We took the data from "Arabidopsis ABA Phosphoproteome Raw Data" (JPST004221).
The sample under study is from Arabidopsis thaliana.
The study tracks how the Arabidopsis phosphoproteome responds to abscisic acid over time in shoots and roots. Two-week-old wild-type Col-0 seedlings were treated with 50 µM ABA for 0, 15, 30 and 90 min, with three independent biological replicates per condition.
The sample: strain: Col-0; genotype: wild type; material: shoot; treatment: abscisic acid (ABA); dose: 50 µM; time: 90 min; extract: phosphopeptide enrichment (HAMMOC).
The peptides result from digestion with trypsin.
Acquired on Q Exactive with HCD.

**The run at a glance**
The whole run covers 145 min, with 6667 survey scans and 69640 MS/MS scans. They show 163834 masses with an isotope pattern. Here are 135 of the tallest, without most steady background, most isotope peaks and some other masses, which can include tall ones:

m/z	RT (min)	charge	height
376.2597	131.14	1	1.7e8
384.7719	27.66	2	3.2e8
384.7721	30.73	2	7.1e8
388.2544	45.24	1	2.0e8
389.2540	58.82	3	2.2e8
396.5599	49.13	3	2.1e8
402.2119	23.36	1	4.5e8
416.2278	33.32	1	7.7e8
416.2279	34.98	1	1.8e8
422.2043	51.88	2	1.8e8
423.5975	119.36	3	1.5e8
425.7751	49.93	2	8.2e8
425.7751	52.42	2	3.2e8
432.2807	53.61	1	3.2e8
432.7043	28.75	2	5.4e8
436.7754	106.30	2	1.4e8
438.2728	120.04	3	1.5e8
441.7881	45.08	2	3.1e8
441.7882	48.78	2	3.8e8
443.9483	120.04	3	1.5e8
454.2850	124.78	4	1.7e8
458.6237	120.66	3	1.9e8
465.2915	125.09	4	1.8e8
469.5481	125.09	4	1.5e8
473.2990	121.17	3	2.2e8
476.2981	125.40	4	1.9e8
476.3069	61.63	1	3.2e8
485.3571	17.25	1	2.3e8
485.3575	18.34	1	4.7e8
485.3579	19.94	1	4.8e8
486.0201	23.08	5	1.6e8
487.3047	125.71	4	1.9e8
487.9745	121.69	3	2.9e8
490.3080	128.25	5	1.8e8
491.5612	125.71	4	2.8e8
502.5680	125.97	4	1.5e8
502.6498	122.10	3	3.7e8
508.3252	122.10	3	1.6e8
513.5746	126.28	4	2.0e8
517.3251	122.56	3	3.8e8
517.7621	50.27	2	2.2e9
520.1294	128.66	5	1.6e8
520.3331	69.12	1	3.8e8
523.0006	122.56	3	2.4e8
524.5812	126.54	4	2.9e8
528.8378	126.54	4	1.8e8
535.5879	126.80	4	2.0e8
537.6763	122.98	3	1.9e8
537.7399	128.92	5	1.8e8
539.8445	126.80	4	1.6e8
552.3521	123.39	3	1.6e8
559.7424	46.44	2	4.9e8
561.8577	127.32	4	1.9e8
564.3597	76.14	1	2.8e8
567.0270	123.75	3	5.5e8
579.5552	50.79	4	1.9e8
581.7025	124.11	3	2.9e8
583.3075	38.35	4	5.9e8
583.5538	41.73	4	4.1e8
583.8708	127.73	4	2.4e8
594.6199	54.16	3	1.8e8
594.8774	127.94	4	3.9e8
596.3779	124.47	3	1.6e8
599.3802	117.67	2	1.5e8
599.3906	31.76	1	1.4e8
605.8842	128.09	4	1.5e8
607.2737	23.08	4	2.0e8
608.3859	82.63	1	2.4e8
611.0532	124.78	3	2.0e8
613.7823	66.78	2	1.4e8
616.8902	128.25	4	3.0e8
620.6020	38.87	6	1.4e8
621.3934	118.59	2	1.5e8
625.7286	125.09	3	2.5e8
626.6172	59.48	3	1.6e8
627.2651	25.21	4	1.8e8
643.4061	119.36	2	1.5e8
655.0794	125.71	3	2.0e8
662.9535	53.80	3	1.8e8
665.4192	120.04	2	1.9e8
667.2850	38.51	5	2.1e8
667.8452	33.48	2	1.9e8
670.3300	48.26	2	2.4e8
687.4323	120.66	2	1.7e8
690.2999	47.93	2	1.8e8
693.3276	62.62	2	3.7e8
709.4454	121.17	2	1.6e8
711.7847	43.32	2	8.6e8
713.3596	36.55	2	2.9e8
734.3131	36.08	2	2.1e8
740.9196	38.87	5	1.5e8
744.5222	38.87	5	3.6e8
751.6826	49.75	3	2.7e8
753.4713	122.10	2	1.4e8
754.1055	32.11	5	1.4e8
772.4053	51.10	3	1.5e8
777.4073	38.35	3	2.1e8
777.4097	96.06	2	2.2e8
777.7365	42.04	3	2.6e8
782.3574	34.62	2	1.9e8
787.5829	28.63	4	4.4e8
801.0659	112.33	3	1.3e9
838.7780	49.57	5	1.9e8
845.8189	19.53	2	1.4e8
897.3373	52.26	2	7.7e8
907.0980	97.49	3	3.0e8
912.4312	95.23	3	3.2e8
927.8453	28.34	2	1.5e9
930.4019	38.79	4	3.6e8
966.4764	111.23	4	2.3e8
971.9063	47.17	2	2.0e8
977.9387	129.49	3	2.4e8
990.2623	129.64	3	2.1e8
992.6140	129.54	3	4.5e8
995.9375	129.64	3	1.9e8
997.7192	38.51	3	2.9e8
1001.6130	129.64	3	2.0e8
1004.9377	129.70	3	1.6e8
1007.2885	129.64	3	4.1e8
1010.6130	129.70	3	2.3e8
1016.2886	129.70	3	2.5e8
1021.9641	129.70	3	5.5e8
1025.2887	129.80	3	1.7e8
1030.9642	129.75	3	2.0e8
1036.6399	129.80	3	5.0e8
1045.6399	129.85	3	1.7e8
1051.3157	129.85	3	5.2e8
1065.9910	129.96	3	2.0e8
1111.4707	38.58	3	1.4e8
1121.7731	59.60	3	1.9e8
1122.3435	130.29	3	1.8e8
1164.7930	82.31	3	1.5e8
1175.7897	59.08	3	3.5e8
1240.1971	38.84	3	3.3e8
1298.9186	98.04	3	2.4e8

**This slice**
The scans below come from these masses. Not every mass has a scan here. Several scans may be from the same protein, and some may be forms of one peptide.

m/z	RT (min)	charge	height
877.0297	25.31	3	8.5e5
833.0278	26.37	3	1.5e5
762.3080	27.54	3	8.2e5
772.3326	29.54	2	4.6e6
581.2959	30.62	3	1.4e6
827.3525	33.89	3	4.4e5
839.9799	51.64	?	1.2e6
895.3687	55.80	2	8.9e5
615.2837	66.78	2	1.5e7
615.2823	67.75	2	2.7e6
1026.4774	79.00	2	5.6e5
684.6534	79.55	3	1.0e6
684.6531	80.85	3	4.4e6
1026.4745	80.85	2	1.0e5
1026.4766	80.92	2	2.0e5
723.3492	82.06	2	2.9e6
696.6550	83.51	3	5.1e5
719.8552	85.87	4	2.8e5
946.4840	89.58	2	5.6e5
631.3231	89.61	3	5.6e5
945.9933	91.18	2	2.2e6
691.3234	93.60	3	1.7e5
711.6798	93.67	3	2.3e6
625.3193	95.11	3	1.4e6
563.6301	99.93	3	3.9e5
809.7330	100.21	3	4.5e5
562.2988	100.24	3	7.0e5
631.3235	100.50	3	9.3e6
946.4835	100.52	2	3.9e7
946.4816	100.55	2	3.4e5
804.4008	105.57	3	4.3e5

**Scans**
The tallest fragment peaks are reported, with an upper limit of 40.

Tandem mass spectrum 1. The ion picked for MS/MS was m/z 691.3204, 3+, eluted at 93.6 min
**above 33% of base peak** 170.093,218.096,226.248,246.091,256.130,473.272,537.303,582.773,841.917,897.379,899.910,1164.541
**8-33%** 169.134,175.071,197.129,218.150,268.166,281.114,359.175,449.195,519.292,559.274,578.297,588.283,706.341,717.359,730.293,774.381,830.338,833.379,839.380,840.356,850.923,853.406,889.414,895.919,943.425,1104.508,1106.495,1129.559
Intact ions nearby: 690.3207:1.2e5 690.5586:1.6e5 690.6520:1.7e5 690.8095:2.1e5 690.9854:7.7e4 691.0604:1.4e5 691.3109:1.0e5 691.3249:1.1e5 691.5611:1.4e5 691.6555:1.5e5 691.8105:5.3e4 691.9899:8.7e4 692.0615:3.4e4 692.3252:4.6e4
Fragment assignments: 175.07: b2, 218.15: y2, 256.13: b3-H2O, 268.17: internal PVA, 449.20: y9^2, 578.30: y6, 582.77: y12^2, 833.38: y9-CH4SO, 840.36: y8, 850.92: y18-H3PO4^2, 897.38: y9, 899.91: y18^2, 1164.54: y12
Interpretation: SSVPVAS(ph)SLPGIGM(ox)DSMAAAK
ID confidence: 0.55
Alternatives: SSVPVASS(ph)LPGIGM(ox)DSMAAAK - 0.35

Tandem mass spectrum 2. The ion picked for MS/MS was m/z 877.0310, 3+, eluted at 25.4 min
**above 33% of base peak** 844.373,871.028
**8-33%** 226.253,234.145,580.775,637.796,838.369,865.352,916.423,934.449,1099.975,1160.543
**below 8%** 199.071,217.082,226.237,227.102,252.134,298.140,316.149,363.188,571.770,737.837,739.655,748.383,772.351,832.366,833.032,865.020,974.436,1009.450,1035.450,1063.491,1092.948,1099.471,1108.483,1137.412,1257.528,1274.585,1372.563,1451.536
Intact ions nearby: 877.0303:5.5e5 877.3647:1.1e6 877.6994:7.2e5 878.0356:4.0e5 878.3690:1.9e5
Fragment assignments: 199.07: b2-H2O, 217.08: b2, 227.10: internal PE, 234.15: y2, 298.14: b3-H2O, 316.15: b3, 363.19: y3, 571.77: y10-H2O^2, 580.78: y10^2, 637.80: y11^2, 737.84: y13^2, 748.38: y6, 844.37: precursor-H3PO4^3, 871.03: precursor-H2O^3, 916.42: y16^2, 934.45: y8, 1009.45: y18^2, 1063.49: y9, 1092.95: y19^2, 1108.48: y20-H3PO4^2, 1137.41: b10-H2O, 1160.54: y10, 1257.53: b12-H3PO4, 1274.59: y11, 1451.54: b13-H2O
Interpretation: ESVES(ph)ADNKDAENPEGEQEKESK
ID confidence: 0.99
Alternatives: n/a

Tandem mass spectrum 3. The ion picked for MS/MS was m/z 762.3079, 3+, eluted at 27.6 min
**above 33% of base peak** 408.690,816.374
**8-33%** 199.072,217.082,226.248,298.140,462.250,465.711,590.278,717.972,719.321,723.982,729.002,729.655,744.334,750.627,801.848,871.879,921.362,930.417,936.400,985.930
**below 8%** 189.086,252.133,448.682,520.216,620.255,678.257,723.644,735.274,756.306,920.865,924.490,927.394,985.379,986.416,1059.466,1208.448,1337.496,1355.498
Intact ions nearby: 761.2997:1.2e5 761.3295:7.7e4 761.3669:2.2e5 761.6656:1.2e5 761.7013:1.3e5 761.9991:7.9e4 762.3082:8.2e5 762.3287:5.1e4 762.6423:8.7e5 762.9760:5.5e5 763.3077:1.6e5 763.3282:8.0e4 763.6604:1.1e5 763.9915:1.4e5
Compared with scan 2, this peptide measures about 344.17 Da lighter. Shared peaks include that scan's b2. Moved by the same mass, divided by the ion's charge: that scan's y8 to 590.28 (y5 here), y9 to 719.32 (y6 here), y10 to 816.37 (y7 here), y10^2 to 408.69 (y7^2 here), y11 to 930.42 (y8 here).
Fragment assignments: 189.09: a2, 199.07: b2-H2O, 217.08: b2, 298.14: b3-H2O, 408.69: y7^2, 465.71: y8^2, 590.28: y5, 678.26: b12^2, 719.32: y6, 729.66: precursor-H3PO4^3, 735.27: b13^2, 744.33: y13^2, 756.31: precursor-H2O^3, 801.85: y14^2, 816.37: y7, 871.88: y16-H3PO4^2, 920.87: y16^2, 921.36: y16^2 13C, 930.42: y8, 936.40: y17-H3PO4^2, 985.38: y17^2, 985.93: y18-H3PO4^2, 1059.47: y9, 1208.45: b11-H2O, 1337.50: b12-H2O, 1355.50: b12
Interpretation: ESVES(ph)ADNKDAENPEGEQEK
ID confidence: 0.99
Alternatives: n/a

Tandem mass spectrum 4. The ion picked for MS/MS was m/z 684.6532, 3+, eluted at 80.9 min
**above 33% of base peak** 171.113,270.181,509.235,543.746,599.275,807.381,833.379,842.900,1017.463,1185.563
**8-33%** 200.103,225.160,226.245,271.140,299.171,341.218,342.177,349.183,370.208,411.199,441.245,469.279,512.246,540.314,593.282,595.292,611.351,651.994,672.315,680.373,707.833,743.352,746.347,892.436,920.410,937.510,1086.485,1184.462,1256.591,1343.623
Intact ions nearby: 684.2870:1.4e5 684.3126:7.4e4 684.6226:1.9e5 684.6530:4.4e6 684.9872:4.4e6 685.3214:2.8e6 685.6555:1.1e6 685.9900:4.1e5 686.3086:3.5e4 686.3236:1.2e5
Fragment assignments: 171.11: b2, 200.10: internal AGA, 270.18: b3, 271.14: internal AGAA, 299.17: internal AVAG, 341.22: b4, 349.18: y3, 469.28: b6, 509.24: y9^2, 512.25: y4, 540.31: b7, 543.75: y10-H3PO4^2, 593.28: y11-H3PO4^2, 599.28: y5, 611.35: b8, 651.99: precursor-H3PO4^3, 672.32: y13-H3PO4^2, 680.37: b9-H2O, 707.83: y14-H3PO4^2, 743.35: y15-H3PO4^2, 746.35: y6, 807.38: y17-H3PO4^2, 833.38: y7, 842.90: y18-H3PO4^2, 892.44: y19-H3PO4^2, 920.41: y8, 937.51: b12-H3PO4, 1017.46: y9, 1086.49: y10-H3PO4, 1184.46: y10, 1185.56: y11-H3PO4, 1256.59: y12-H3PO4, 1343.62: y13-H3PO4
Interpretation: VAVAGAAASAVS(ph)PSSFSYSSR
ID confidence: 0.99
Alternatives: n/a

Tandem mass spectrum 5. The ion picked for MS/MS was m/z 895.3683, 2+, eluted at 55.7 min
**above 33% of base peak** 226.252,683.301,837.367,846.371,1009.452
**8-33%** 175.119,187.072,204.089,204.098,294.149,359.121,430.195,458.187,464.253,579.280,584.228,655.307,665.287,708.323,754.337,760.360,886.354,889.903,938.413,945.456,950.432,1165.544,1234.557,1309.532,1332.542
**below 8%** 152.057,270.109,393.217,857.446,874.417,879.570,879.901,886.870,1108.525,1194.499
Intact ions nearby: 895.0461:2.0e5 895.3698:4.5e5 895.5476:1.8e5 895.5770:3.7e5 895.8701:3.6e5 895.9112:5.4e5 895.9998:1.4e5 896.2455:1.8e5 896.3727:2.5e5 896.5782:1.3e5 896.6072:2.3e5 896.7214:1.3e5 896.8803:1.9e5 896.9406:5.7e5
Fragment assignments: 187.07: b2, 294.15: y2, 359.12: b4, 393.22: y3, 430.20: a5, 458.19: b5, 464.25: y4, 579.28: y5, 584.23: b7-H3PO4, 683.30: b8-H3PO4, 708.32: y6, 754.34: b9-H3PO4, 837.37: y7, 846.37: precursor-H3PO4^2, 874.42: y8-CH4SO, 886.35: precursor-H2O^2, 938.41: y8, 945.46: y9-CH4SO, 1009.45: y9, 1108.53: y10, 1165.54: y11, 1234.56: y12-H3PO4, 1332.54: y12
Interpretation: ADDGVS(ph)GVATEEDAVM(ox)K
ID confidence: 0.99
Alternatives: n/a

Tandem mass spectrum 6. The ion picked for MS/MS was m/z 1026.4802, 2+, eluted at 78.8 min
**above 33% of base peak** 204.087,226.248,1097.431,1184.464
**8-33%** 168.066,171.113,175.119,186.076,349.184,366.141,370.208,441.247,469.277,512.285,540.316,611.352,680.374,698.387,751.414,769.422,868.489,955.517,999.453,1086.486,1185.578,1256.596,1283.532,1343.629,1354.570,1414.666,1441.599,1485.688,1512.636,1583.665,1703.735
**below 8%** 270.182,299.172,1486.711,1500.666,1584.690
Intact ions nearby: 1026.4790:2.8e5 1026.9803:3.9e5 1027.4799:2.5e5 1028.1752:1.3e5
Fragment assignments: 171.11: b2, 175.12: y1, 270.18: b3, 299.17: internal AVAG, 349.18: y3, 469.28: b6, 540.32: b7, 611.35: b8, 680.37: b9-H2O, 698.39: b9, 751.41: b10-H2O, 769.42: b10, 868.49: b11, 955.52: b12, 999.45: y9-H3PO4, 1086.49: y10-H3PO4, 1097.43: y9, 1184.46: y10, 1256.60: y12-H3PO4, 1283.53: y11, 1343.63: y13-H3PO4, 1354.57: y12, 1414.67: y14-H3PO4, 1441.60: y13, 1485.69: y15-H3PO4, 1512.64: y14, 1583.67: y15
Interpretation: VAVAGAAASAVSPSSFS(ph)YSSR
ID confidence: 0.45
Alternatives: VAVAGAAASAVSPSS(ph)FSYSSR - 0.30; VAVAGAAASAVSPS(ph)SFSYSSR - 0.15

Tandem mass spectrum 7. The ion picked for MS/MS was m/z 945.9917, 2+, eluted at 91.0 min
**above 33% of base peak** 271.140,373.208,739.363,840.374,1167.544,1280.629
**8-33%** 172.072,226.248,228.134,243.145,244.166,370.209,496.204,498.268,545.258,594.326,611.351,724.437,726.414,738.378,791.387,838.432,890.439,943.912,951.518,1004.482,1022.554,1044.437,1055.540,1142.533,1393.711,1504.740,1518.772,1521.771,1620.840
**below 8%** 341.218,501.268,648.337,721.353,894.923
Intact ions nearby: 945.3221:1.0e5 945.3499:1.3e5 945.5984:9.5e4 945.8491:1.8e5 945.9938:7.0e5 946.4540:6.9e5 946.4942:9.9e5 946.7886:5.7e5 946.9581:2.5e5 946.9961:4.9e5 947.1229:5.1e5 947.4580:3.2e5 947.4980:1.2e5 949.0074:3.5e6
Fragment assignments: 172.07: b2, 228.13: internal VQ, 243.15: a3, 271.14: b3, 341.22: internal VQL, 370.21: b4, 373.21: y3, 498.27: b5, 501.27: y4, 594.33: b6-NH3, 611.35: b6, 648.34: y5, 724.44: b7, 890.44: y7, 1004.48: y8, 1167.54: y9, 1280.63: y10, 1393.71: y11, 1504.74: y12-NH3, 1518.77: b13, 1521.77: y12, 1620.84: y13
Interpretation: NGVVQLIYNNQFQPEK
ID confidence: 0.99
Alternatives: n/a

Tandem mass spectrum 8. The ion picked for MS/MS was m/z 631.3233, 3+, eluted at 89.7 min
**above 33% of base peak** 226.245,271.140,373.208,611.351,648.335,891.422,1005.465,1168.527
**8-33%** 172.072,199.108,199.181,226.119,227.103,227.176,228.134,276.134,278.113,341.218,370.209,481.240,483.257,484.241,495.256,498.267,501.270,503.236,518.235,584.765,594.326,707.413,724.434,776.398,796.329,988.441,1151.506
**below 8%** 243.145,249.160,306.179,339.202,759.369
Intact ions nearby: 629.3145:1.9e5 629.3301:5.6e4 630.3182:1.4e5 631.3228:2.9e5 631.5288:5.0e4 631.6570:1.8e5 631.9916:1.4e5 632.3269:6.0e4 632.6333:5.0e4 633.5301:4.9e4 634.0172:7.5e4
Relative to scan 7, this peptide measures about 0.98 Da heavier. Recurring here: scan 7's b3, b4, b5, b6, b7, y3, y4 and y5. Shifted by that mass: that scan's y7 to 891.42, y8 to 1005.47, y9 to 1168.53.
Fragment assignments: 172.07: b2, 199.11: internal PE-CO, 199.18: internal LI-CO, 226.12: internal QP, 227.10: internal PE, 227.18: internal LI, 228.13: internal VQ, 243.15: a3, 271.14: b3, 276.13: internal QF, 278.11: internal YN, 341.22: internal VQL, 370.21: b4, 373.21: y3, 481.24: b5-NH3, 483.26: y4-H2O, 484.24: y4-NH3, 498.27: b5, 501.27: y4, 503.24: y8^2, 584.77: y9^2, 594.33: b6-NH3, 611.35: b6, 648.34: y5, 707.41: b7-NH3, 724.43: b7, 759.37: y6-NH3, 776.40: y6, 891.42: y7, 988.44: y8-NH3, 1005.47: y8, 1151.51: y9-NH3, 1168.53: y9
Interpretation: NGVVQLIYNN(deam)QFQPEK
ID confidence: 0.98
Alternatives: n/a

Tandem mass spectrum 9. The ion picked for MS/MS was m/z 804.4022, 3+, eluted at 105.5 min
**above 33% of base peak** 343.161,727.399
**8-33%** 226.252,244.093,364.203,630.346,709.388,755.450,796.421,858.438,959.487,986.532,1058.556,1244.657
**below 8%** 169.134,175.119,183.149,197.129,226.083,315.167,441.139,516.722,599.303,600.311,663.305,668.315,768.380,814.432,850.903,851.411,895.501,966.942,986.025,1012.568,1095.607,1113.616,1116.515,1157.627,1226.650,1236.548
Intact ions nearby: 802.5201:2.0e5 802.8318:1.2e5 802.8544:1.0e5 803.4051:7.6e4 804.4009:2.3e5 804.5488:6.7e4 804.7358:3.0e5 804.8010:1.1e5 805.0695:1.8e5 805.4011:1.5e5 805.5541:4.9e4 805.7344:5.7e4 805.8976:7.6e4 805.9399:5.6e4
Fragment assignments: 169.13: internal VP-CO, 197.13: internal VP, 244.09: b3-H3PO4, 343.16: b4-H3PO4, 364.20: y7^2, 441.14: b4, 630.35: y6, 709.39: y7-H2O, 727.40: y7, 858.44: y8, 959.49: y9, 986.03: y20^2, 986.53: y20^2 13C, 1058.56: y10, 1157.63: y11, 1226.65: y12-H2O, 1236.55: b13-H2O, 1244.66: y12
Interpretation: S(ph)SSVPASGLTTVSVVTMPPGLSEK
ID confidence: 0.35
Alternatives: SS(ph)SVPASGLTTVSVVTMPPGLSEK - 0.30; SSS(ph)VPASGLTTVSVVTMPPGLSEK - 0.25

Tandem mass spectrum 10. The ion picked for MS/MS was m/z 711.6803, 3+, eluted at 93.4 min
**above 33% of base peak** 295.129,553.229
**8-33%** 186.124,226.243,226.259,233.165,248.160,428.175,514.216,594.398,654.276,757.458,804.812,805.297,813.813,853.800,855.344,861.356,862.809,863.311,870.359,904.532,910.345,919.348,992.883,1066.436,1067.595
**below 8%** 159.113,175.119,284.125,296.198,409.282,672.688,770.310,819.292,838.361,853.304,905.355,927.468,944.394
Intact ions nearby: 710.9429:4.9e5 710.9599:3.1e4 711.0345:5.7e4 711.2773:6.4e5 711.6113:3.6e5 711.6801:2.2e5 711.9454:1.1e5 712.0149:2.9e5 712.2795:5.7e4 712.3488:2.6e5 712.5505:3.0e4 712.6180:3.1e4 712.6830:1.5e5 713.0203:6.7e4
Fragment assignments: 186.12: b2, 248.16: y2, 284.13: internal PAD, 296.20: internal PVV, 409.28: internal PVVL, 514.22: internal PADET, 553.23: y5, 594.40: b6, 654.28: y6, 757.46: b7, 904.53: b8, 1066.44: y10, 1067.60: b9
Interpretation: GKPVVLYFYPADETPGC(triox)TK
ID confidence: 0.40
Alternatives: something unlisted - 0.60

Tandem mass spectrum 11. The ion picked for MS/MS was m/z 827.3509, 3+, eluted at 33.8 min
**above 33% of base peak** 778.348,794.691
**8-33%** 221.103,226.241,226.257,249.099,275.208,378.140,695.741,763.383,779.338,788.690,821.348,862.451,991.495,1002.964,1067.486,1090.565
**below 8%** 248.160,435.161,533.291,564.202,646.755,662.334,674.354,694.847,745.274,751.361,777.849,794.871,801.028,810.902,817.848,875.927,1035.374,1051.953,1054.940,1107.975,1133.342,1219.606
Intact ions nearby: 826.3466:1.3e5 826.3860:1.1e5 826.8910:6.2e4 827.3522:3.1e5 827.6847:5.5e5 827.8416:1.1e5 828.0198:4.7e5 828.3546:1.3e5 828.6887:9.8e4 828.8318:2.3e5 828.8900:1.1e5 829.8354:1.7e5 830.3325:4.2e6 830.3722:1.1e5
Fragment assignments: 221.10: a2, 249.10: b2, 275.21: y2, 378.14: b3, 435.16: b4, 533.29: y4, 564.20: b5, 646.76: b12-H3PO4^2, 662.33: y5, 674.35: y11^2, 695.74: b12^2, 745.27: b13^2, 763.38: y6, 794.69: precursor-H3PO4^3, 810.90: y14^2, 821.35: precursor-H2O^3, 862.45: y7, 991.50: y8, 1002.96: y18-H3PO4^2, 1035.37: b10-H3PO4, 1051.95: y18^2, 1067.49: y19-H3PO4^2, 1090.57: y9, 1133.34: b10, 1219.61: y10
Interpretation: (pyro)-QHEGES(ph)ETGDKEVEVTEEEKK
ID confidence: 0.95
Alternatives: n/a

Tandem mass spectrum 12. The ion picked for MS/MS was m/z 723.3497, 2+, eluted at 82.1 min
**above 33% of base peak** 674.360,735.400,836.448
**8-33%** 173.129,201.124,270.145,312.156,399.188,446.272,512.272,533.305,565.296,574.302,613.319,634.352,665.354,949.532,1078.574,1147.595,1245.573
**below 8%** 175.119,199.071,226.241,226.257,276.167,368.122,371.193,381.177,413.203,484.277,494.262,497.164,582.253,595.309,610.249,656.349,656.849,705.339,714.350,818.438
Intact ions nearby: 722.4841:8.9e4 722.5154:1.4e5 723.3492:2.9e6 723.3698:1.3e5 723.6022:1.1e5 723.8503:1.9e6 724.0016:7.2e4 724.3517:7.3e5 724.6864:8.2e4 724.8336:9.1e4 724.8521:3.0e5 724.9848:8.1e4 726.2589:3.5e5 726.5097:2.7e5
Fragment assignments: 173.13: a2, 175.12: y1, 201.12: b2, 270.15: b3-H3PO4, 276.17: y2, 368.12: b3, 399.19: b4-H3PO4, 446.27: y4, 497.16: b4, 512.27: b5-H3PO4, 533.31: y5, 574.30: y11-H3PO4^2, 582.25: a5, 610.25: b5, 613.32: b6-H3PO4, 634.35: y6, 674.36: precursor-H3PO4^2, 735.40: y7, 818.44: y8-H2O, 836.45: y8, 949.53: y9, 1078.57: y10, 1147.60: y11-H3PO4, 1245.57: y11
Interpretation: SLS(ph)ELTTTSGLTR
ID confidence: 0.99
Alternatives: n/a

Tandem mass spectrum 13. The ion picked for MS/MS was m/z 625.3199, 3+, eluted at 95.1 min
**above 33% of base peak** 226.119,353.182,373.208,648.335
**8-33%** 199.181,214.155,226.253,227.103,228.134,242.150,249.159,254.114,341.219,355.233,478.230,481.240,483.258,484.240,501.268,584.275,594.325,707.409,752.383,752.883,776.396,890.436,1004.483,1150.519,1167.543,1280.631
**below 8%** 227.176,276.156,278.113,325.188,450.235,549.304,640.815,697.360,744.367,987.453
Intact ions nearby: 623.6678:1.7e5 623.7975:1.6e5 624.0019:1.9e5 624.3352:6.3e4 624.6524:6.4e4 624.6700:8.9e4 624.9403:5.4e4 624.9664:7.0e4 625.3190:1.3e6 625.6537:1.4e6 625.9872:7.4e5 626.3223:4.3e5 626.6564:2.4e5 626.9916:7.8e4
Against scan 7, this peptide measures about 17.03 Da lighter. Shared peaks include scan 7's y3, y4, y5, y7, y8, y9 and y10. Moved by the same mass: that scan's b3 to 254.11, b4 to 353.18, b5 to 481.24, b6 to 594.33, b7 to 707.41.
Fragment assignments: 199.18: internal LI-CO, 214.16: internal QL-CO, 226.12: a3, 227.10: internal PE, 227.18: internal LI, 228.13: internal VQ, 242.15: internal QL, 254.11: b3, 276.16: y2, 278.11: internal YN, 325.19: a4, 341.22: internal VQL, 353.18: b4, 355.23: internal QLI, 373.21: y3, 481.24: b5, 483.26: y4-H2O, 484.24: y4-NH3, 501.27: y4, 584.28: y9^2, 594.33: b6, 640.82: y10^2, 648.34: y5, 697.36: y11^2, 707.41: b7, 752.38: y12-H2O^2, 752.88: y12-H2O^2 13C, 776.40: y6, 890.44: y7, 987.45: y8-NH3, 1004.48: y8, 1150.52: y9-NH3, 1167.54: y9, 1280.63: y10
Interpretation: N(-nh3)GVVQLIYNNQFQPEK
ID confidence: 0.70
Alternatives: something unlisted - 0.30

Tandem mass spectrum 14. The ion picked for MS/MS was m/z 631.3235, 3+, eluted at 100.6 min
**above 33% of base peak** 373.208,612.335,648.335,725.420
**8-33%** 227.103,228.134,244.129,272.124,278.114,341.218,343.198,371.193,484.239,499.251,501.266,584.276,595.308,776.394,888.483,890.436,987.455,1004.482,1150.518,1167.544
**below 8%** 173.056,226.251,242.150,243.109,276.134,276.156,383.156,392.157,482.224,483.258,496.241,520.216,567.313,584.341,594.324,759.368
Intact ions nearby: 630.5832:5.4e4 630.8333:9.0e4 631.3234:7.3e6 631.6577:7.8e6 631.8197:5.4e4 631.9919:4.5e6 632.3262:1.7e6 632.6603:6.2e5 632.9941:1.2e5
Same precursor as scan 8, but 11 min later. A modification may sit on another residue here, which would move the fragments between the two sites. The peaks in common include that scan's y3, y4, y5 and y6.
Fragment assignments: 173.06: b2, 227.10: internal PE, 228.13: internal VQ, 242.15: internal QL, 243.11: internal NQ, 244.13: a3, 272.12: b3, 276.13: internal QF, 276.16: y2, 278.11: internal YN, 341.22: internal VQL, 343.20: a4, 371.19: b4, 373.21: y3, 392.16: internal YNN, 482.22: b5-NH3, 483.26: y4-H2O, 484.24: y4-NH3, 499.25: b5, 501.27: y4, 520.22: internal YNNQ, 584.28: y9^2, 584.34: a6, 594.32: b6-H2O, 595.31: b6-NH3, 612.34: b6, 648.34: y5, 725.42: b7, 759.37: y6-NH3, 776.39: y6, 888.48: b8, 890.44: y7, 987.46: y8-NH3, 1004.48: y8, 1150.52: y9-NH3, 1167.54: y9
Interpretation: N(deam)GVVQLIYNNQFQPEK
ID confidence: 0.95
Alternatives: n/a

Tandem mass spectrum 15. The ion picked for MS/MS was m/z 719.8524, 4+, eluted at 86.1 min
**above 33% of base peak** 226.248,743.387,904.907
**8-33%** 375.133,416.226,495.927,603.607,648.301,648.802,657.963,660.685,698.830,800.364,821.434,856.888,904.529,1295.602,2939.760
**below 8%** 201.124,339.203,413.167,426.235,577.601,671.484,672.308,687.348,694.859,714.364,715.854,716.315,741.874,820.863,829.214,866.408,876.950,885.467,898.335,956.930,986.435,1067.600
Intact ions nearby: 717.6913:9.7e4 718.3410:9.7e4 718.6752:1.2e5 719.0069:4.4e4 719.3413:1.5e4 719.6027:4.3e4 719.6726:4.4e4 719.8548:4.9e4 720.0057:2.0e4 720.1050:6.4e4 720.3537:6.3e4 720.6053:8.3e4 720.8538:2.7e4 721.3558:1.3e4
Fragment assignments: 413.17: internal PADE, 603.61: y16^3, 648.30: y11^2, 648.80: y11^2 13C, 657.96: y17^3, 698.83: y12^2, 820.86: y14^2, 904.53: b8, 904.91: y16^2, 986.44: y17^2, 1067.60: b9, 1295.60: y11
Interpretation: GKPVVLYFYPADETPGC(cam)TKQAC(cam)AFR isolated at M+1
ID confidence: 0.60
Alternatives: something unlisted - 0.40

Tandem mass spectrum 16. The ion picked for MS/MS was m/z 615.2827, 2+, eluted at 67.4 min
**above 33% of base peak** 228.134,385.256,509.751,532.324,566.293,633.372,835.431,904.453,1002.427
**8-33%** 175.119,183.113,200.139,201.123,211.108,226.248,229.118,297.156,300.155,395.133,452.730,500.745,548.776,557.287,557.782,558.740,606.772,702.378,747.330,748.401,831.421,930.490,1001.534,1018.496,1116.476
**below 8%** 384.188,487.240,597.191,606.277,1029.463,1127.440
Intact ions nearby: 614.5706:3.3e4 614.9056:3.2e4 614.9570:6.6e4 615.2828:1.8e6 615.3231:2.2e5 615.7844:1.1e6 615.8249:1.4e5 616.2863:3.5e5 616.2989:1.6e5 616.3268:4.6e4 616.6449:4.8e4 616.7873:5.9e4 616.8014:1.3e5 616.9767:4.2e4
Fragment assignments: 175.12: y1, 200.14: a2, 211.11: b2-NH3, 228.13: b2, 297.16: b3-H3PO4, 384.19: b4-H3PO4, 385.26: y3, 395.13: b3, 452.73: y8-H3PO4^2, 509.75: y9-H3PO4^2, 532.32: y4, 558.74: y9^2, 566.29: precursor-H3PO4^2, 597.19: b5, 606.28: precursor-H2O^2, 606.77: precursor-NH3^2, 633.37: y5, 747.33: b7-H3PO4, 748.40: y6, 835.43: y7, 904.45: y8-H3PO4, 1002.43: y8, 1018.50: y9-H3PO4, 1116.48: y9
Interpretation: LNS(ph)SDTFPLR
ID confidence: 0.99
Alternatives: n/a

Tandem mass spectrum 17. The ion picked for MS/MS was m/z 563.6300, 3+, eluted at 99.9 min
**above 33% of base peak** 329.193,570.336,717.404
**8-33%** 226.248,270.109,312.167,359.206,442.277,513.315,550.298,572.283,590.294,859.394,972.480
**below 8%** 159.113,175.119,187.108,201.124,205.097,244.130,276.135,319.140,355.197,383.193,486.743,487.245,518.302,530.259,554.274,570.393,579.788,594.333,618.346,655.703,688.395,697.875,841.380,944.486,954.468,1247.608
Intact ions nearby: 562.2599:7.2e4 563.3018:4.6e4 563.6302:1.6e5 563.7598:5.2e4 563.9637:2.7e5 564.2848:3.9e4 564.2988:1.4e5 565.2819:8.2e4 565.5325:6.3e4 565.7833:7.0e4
Fragment assignments: 175.12: y1, 205.10: internal FG, 244.13: b2, 270.11: internal PGD, 276.14: internal FGA, 312.17: y3-NH3, 329.19: y3, 359.21: y7^2, 383.19: internal PGDL, 442.28: y4, 486.74: b9^2, 487.25: b9^2 13C, 513.32: y5, 530.26: internal PGDLF, 550.30: y11^2, 570.34: y6, 572.28: b5-H2O, 579.79: b11-H2O^2, 590.29: b5, 717.40: y7, 841.38: b8-H2O, 859.39: b8, 944.49: a9, 954.47: b9-H2O, 972.48: b9, 1247.61: b12
Interpretation: KDW(kyn)GVPGDLFGALPGR
ID confidence: 0.85
Alternatives: something unlisted - 0.15

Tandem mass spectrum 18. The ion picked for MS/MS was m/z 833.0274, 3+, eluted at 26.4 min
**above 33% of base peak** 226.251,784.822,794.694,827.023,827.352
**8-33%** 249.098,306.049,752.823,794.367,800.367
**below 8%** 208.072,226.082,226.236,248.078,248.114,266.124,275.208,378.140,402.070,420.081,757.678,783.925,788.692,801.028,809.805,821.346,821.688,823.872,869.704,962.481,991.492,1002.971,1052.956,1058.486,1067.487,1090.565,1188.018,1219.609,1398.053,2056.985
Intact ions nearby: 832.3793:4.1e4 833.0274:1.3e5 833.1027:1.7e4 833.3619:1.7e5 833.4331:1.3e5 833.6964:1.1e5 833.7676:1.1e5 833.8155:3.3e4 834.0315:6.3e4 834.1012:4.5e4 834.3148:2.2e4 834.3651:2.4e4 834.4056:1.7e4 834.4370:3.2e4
Relative to scan 11, the neutral mass is about 17.03 Da heavier. Shared peaks include that scan's y2, y8, y9 and y10. Moved by the same mass: scan 11's b2 to 266.12.
Fragment assignments: 248.11: b2-H2O, 249.10: b2-NH3, 266.12: b2, 275.21: y2, 378.14: b3-NH3, 800.37: precursor-H3PO4^3, 809.81: b14-NH3^2, 827.02: precursor-H2O^3, 827.35: precursor-NH3^3, 991.49: y8, 1002.97: y18-H3PO4^2, 1067.49: y19-H3PO4^2, 1090.57: y9, 1219.61: y10
Interpretation: QHEGES(ph)ETGDKEVEVTEEEKK
ID confidence: 0.65
Alternatives: QHEGESET(ph)GDKEVEVTEEEKK - 0.25

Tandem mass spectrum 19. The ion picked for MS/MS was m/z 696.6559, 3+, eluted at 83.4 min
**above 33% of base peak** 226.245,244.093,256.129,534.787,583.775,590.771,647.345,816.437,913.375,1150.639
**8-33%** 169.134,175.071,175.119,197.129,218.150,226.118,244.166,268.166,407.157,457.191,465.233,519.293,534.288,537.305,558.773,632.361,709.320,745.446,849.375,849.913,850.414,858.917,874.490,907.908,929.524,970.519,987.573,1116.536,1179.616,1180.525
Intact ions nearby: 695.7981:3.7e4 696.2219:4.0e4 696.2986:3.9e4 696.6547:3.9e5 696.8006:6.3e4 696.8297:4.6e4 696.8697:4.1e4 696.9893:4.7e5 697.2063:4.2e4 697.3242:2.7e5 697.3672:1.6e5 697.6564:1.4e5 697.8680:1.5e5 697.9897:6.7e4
Fragment assignments: 175.07: b2, 218.15: y2, 256.13: b3-H2O, 268.17: internal PVA, 457.19: y9^2, 558.77: y12-CH4SO^2, 590.77: y12^2, 709.32: y7, 849.38: y9-CH4SO, 858.92: y18-H3PO4^2, 907.91: y18^2, 913.38: y9, 1116.54: y12-CH4SO, 1180.53: y12
Interpretation: SSVPVASS(ph)LPGIGM(ox)DSM(ox)AAAK
ID confidence: 0.45
Alternatives: SSVPVAS(ph)SLPGIGM(ox)DSM(ox)AAAK - 0.45

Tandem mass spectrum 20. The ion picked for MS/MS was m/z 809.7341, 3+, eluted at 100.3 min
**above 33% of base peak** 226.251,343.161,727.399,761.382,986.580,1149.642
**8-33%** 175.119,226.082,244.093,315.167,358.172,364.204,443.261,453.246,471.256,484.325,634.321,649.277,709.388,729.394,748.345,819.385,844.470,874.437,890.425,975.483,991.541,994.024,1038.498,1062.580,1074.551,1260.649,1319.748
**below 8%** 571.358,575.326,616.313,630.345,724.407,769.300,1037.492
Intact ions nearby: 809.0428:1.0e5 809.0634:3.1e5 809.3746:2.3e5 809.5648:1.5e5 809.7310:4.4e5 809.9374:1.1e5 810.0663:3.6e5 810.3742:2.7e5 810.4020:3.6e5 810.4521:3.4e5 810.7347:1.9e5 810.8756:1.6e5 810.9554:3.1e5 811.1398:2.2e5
Fragment assignments: 244.09: b3-H3PO4, 343.16: b4-H3PO4, 364.20: y7^2, 630.35: y6, 709.39: y7-H2O, 727.40: y7, 874.44: y8, 975.48: y9, 994.02: y20^2, 1074.55: y10, 1260.65: y12
Interpretation: S(ph)SSVPASGLTTVSVVTM(ox)PPGLSEK
ID confidence: 0.30
Alternatives: SSS(ph)VPASGLTTVSVVTM(ox)PPGLSEK - 0.30; SS(ph)SVPASGLTTVSVVTM(ox)PPGLSEK - 0.20; something unlisted - 0.20

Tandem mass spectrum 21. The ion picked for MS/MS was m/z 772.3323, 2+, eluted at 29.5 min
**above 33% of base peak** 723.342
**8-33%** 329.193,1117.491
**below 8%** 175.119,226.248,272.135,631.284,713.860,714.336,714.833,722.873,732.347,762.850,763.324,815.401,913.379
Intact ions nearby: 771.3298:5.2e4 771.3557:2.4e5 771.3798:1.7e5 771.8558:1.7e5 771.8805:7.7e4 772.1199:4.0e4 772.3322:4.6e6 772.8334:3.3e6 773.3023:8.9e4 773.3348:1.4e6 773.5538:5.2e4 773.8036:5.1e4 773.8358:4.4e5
Fragment assignments: no assignments
Interpretation: none found

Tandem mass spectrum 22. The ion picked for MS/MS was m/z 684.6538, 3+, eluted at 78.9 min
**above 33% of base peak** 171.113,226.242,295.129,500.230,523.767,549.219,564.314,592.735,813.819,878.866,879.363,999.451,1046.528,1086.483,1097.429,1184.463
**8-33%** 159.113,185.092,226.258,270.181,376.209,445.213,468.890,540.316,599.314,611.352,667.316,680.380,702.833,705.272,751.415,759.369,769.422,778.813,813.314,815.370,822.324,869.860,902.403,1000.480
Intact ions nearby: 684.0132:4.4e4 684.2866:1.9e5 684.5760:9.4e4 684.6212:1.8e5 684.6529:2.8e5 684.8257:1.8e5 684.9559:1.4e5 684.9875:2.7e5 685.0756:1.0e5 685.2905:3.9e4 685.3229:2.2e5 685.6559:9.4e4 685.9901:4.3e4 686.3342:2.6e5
Fragment assignments: 171.11: b2, 185.09: internal SP, 270.18: b3, 500.23: y9-H3PO4^2, 540.32: b7, 549.22: y9^2, 592.74: y10^2, 611.35: b8, 680.38: b9-H2O, 751.42: b10-H2O, 769.42: b10, 815.37: y7-H3PO4, 902.40: y8-H3PO4, 999.45: y9-H3PO4, 1086.48: y10-H3PO4, 1097.43: y9, 1184.46: y10
Interpretation: VAVAGAAASAVSPSSFS(ph)YSSR
ID confidence: 0.35
Alternatives: VAVAGAAASAVSPSSFSYSS(ph)R - 0.25; VAVAGAAASAVSPSSFSYS(ph)SR - 0.20; VAVAGAAASAVSPSS(ph)FSYSSR - 0.10

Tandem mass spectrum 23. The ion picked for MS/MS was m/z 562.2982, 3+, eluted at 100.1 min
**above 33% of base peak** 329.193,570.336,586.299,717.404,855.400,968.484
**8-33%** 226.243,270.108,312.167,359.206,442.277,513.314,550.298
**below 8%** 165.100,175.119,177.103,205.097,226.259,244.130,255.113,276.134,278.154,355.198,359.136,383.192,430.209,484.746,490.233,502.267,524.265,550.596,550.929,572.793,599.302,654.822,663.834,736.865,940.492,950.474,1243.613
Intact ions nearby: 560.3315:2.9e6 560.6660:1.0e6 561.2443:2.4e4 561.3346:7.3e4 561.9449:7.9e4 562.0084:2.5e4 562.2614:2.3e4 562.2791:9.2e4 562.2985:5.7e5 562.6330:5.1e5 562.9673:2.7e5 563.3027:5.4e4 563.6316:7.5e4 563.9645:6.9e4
Against scan 17, this peptide measures about 4.00 Da lighter. Shared peaks include that scan's y1, y3, y4, y5, y6, y7, y7^2 and y11^2. Moved by the same mass, divided by the ion's charge: that scan's b5 to 586.30, b8 to 855.40, b9 to 968.48, b9^2 to 484.75, b12 to 1243.61.
Fragment assignments: 165.10: y3^2, 175.12: y1, 177.10: internal FG-CO, 205.10: internal FG, 244.13: b2, 270.11: internal PGD, 276.13: internal FGA, 312.17: y3-NH3, 329.19: y3, 359.14: internal DWG, 359.21: y7^2, 383.19: internal PGDL, 430.21: b3, 442.28: y4, 484.75: b9^2, 513.31: y5, 550.30: y11^2, 570.34: y6, 586.30: b5, 717.40: y7, 855.40: b8, 940.49: a9, 950.47: b9-H2O, 968.48: b9, 1243.61: b12
Interpretation: KDWGVPGDLFGALPGR
ID confidence: 0.99
Alternatives: n/a

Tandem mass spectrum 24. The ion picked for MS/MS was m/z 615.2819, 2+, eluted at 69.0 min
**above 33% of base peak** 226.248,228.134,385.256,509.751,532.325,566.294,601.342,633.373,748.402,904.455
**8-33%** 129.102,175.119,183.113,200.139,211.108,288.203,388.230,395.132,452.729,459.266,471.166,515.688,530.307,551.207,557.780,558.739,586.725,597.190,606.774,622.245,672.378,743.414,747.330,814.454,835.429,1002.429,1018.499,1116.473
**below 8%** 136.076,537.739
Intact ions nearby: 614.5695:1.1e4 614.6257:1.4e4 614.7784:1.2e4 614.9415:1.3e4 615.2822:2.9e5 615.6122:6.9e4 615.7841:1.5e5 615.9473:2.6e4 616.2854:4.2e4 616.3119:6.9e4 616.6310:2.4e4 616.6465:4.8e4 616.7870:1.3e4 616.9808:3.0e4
The same precursor as scan 16, but 2 min later. The peaks in common include scan 16's y3, y4, y5, y6, y7, y8, y9 and y9^2.
Fragment assignments: 175.12: y1, 200.14: a2, 211.11: b2-NH3, 228.13: b2, 288.20: y2, 385.26: y3, 395.13: b3, 452.73: y8-H3PO4^2, 509.75: y9-H3PO4^2, 532.33: y4, 558.74: y9^2, 566.29: precursor-H3PO4^2, 597.19: b5, 606.77: precursor-NH3^2, 633.37: y5, 747.33: b7-H3PO4, 748.40: y6, 835.43: y7, 904.46: y8-H3PO4, 1002.43: y8, 1018.50: y9-H3PO4, 1116.47: y9
Interpretation: LNS(ph)SDTFPLR
ID confidence: 0.99
Alternatives: n/a

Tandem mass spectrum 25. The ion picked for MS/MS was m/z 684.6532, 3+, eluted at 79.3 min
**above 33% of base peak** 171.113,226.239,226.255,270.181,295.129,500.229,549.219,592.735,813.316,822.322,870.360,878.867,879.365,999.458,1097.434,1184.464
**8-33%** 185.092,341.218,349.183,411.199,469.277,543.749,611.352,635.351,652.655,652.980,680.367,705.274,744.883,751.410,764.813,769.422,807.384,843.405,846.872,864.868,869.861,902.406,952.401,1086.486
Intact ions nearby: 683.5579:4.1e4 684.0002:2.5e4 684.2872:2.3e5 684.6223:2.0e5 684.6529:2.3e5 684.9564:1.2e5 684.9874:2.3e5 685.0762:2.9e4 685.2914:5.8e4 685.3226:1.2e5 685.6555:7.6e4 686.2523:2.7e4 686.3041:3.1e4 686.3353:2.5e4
Same precursor as scan 4, but 2 min earlier. A modification may sit on another residue here, which would move the fragments between the two sites. Shared peaks include that scan's b2, b3, b4, b6, b8, y3 and y10.
Fragment assignments: 171.11: b2, 185.09: internal SP, 270.18: b3, 341.22: b4, 349.18: y3, 469.28: b6, 500.23: y9-H3PO4^2, 543.75: y10-H3PO4^2, 549.22: y9^2, 592.74: y10^2, 611.35: b8, 680.37: b9-H2O, 751.41: b10-H2O, 769.42: b10, 807.38: y17-H3PO4^2, 902.41: y8-H3PO4, 999.46: y9-H3PO4, 1086.49: y10-H3PO4, 1097.43: y9, 1184.46: y10
Interpretation: VAVAGAAASAVSPSSFS(ph)YSSR
ID confidence: 0.65
Alternatives: VAVAGAAASAVSPSS(ph)FSYSSR - 0.20; VAVAGAAASAVSPS(ph)SFSYSSR - 0.10

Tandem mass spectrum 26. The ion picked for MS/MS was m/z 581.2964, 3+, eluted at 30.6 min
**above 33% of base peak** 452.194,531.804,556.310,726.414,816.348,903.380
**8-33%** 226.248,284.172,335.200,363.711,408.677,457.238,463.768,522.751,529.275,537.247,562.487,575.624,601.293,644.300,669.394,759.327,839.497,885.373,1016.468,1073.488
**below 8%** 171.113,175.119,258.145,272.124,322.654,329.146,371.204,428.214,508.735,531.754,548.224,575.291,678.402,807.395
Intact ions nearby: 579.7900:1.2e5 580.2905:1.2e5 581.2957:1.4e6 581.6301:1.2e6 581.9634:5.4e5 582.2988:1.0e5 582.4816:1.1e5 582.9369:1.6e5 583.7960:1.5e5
Fragment assignments: 171.11: internal IG, 258.15: internal GIS, 284.17: y2, 322.65: y6^2, 329.15: internal AGAE, 335.20: b7^2, 363.71: b8^2, 371.20: y3, 408.68: y8^2, 452.19: y9^2, 457.24: b5, 463.77: b10^2, 508.74: y10^2, 529.28: y5, 537.25: y11^2, 556.31: b6, 575.29: precursor-H2O^3, 575.62: precursor-NH3^3, 644.30: y6, 669.39: b7, 726.41: b8, 759.33: y7, 807.40: y17^2, 816.35: y8, 839.50: b9, 885.37: y9-H2O, 903.38: y9, 1016.47: y10, 1073.49: y11
Interpretation: KAGAEVIGISGDDSASHK
ID confidence: 0.99
Alternatives: n/a

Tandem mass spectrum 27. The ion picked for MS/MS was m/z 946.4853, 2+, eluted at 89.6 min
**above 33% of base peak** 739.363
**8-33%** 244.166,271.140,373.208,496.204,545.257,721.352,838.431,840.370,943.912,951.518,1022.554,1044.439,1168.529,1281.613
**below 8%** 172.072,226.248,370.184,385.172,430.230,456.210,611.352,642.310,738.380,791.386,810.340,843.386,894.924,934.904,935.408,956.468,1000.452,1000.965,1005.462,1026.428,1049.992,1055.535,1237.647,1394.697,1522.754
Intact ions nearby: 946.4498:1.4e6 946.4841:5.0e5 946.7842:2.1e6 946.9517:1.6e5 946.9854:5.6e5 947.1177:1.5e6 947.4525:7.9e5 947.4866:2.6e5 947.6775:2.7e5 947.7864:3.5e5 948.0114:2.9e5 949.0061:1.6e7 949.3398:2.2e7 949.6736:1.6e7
Fragment assignments: 172.07: b2, 271.14: b3, 373.21: y3, 611.35: b6, 1005.46: y8, 1168.53: y9, 1281.61: y10, 1394.70: y11, 1522.75: y12
Interpretation: NGVVQLIYNN(deam)QFQPEK
ID confidence: 0.50
Alternatives: NGVVQLIYN(deam)NQFQPEK - 0.40

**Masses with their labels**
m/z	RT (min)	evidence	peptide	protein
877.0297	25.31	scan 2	ESVES(ph)ADNKDAENPEGEQEKESK	DEK4
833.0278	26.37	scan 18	QHEGES(ph)ETGDKEVEVTEEEKK (site uncertain)	DEK4
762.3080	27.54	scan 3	ESVES(ph)ADNKDAENPEGEQEK	DEK4
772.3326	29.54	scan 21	unlabelled	-
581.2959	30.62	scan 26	KAGAEVIGISGDDSASHK	PRXQ
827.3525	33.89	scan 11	(pyro)-QHEGES(ph)ETGDKEVEVTEEEKK	DEK4
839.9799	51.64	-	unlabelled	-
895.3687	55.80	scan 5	ADDGVS(ph)GVATEEDAVM(ox)K	DEK4
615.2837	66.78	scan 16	LNS(ph)SDTFPLR	Translation initiation factor eIF2B subunit delta (A0A654G655)
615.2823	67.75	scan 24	LNS(ph)SDTFPLR	Translation initiation factor eIF2B subunit delta (A0A654G655)
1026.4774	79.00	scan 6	VAVAGAAASAVSPSSFS(ph)YSSR (site uncertain)	Translation initiation factor eIF2B subunit delta (A0A654G655)
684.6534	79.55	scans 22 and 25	VAVAGAAASAVSPSSFS(ph)YSSR (site uncertain)	Translation initiation factor eIF2B subunit delta (A0A654G655)
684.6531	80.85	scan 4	VAVAGAAASAVS(ph)PSSFSYSSR	Translation initiation factor eIF2B subunit delta (A0A654G655)
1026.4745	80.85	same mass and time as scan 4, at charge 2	VAVAGAAASAVS(ph)PSSFSYSSR	Translation initiation factor eIF2B subunit delta (A0A654G655)
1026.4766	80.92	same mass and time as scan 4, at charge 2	VAVAGAAASAVS(ph)PSSFSYSSR	Translation initiation factor eIF2B subunit delta (A0A654G655)
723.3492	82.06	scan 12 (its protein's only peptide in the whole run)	SLS(ph)ELTTTSGLTR	PIP5K8 (rests on one peptide)
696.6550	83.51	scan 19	SSVPVASS(ph)LPGIGM(ox)DSM(ox)AAAK (site uncertain)	Translation initiation factor eIF2B subunit delta (A0A654G655)
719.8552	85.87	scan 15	GKPVVLYFYPADETPGC(cam)TKQAC(cam)AFR isolated at M+1 (uncertain)	PRXQ, if the peptide is right
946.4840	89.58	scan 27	NGVVQLIYNN(deam)QFQPEK (site uncertain)	PRXQ
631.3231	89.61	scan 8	NGVVQLIYNN(deam)QFQPEK	PRXQ
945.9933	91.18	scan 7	NGVVQLIYNNQFQPEK	PRXQ
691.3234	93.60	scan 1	SSVPVAS(ph)SLPGIGM(ox)DSMAAAK (site uncertain)	Translation initiation factor eIF2B subunit delta (A0A654G655)
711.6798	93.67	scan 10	GKPVVLYFYPADETPGC(triox)TK (only a guess)	PRXQ, if the peptide is right
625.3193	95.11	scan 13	N(-nh3)GVVQLIYNNQFQPEK (uncertain)	PRXQ, if the peptide is right
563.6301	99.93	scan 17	KDW(kyn)GVPGDLFGALPGR	PRXQ
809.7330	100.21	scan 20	S(ph)SSVPASGLTTVSVVTM(ox)PPGLSEK (only a guess)	Translation initiation factor eIF2B subunit delta (A0A654G655), if the peptide is right
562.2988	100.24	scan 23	KDWGVPGDLFGALPGR	PRXQ
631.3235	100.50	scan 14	N(deam)GVVQLIYNNQFQPEK	PRXQ
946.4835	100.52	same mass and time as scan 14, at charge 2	N(deam)GVVQLIYNNQFQPEK	PRXQ
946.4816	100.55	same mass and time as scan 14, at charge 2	N(deam)GVVQLIYNNQFQPEK	PRXQ
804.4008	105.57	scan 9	S(ph)SSVPASGLTTVSVVTMPPGLSEK (site uncertain)	Translation initiation factor eIF2B subunit delta (A0A654G655)

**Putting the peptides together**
- Scans 1, 4, 6, 9, 16, 19, 22, 24 and 25: 4 peptides of Translation initiation factor eIF2B subunit delta (At5g38640, A0A654G655). These scans cover residues 67-97 and 120-164 of its 642 residues. Scan 20 may belong here too.
- Scans 2, 3, 5, 11 and 18: 4 peptides of DEK domain-containing chromatin-associated protein 4 (DEK4, F4K4Y5). These scans cover residues 63-83 and 108-147 of its 778 residues.
- Scans 7, 8, 14, 17, 23, 26 and 27: 3 peptides of Peroxiredoxin Q, chloroplastic (PRXQ, Q9LU86). These scans cover residues 127-144, 166-181 and 189-204 of its 216 residues. Scans 10, 13 and 15 may belong here too.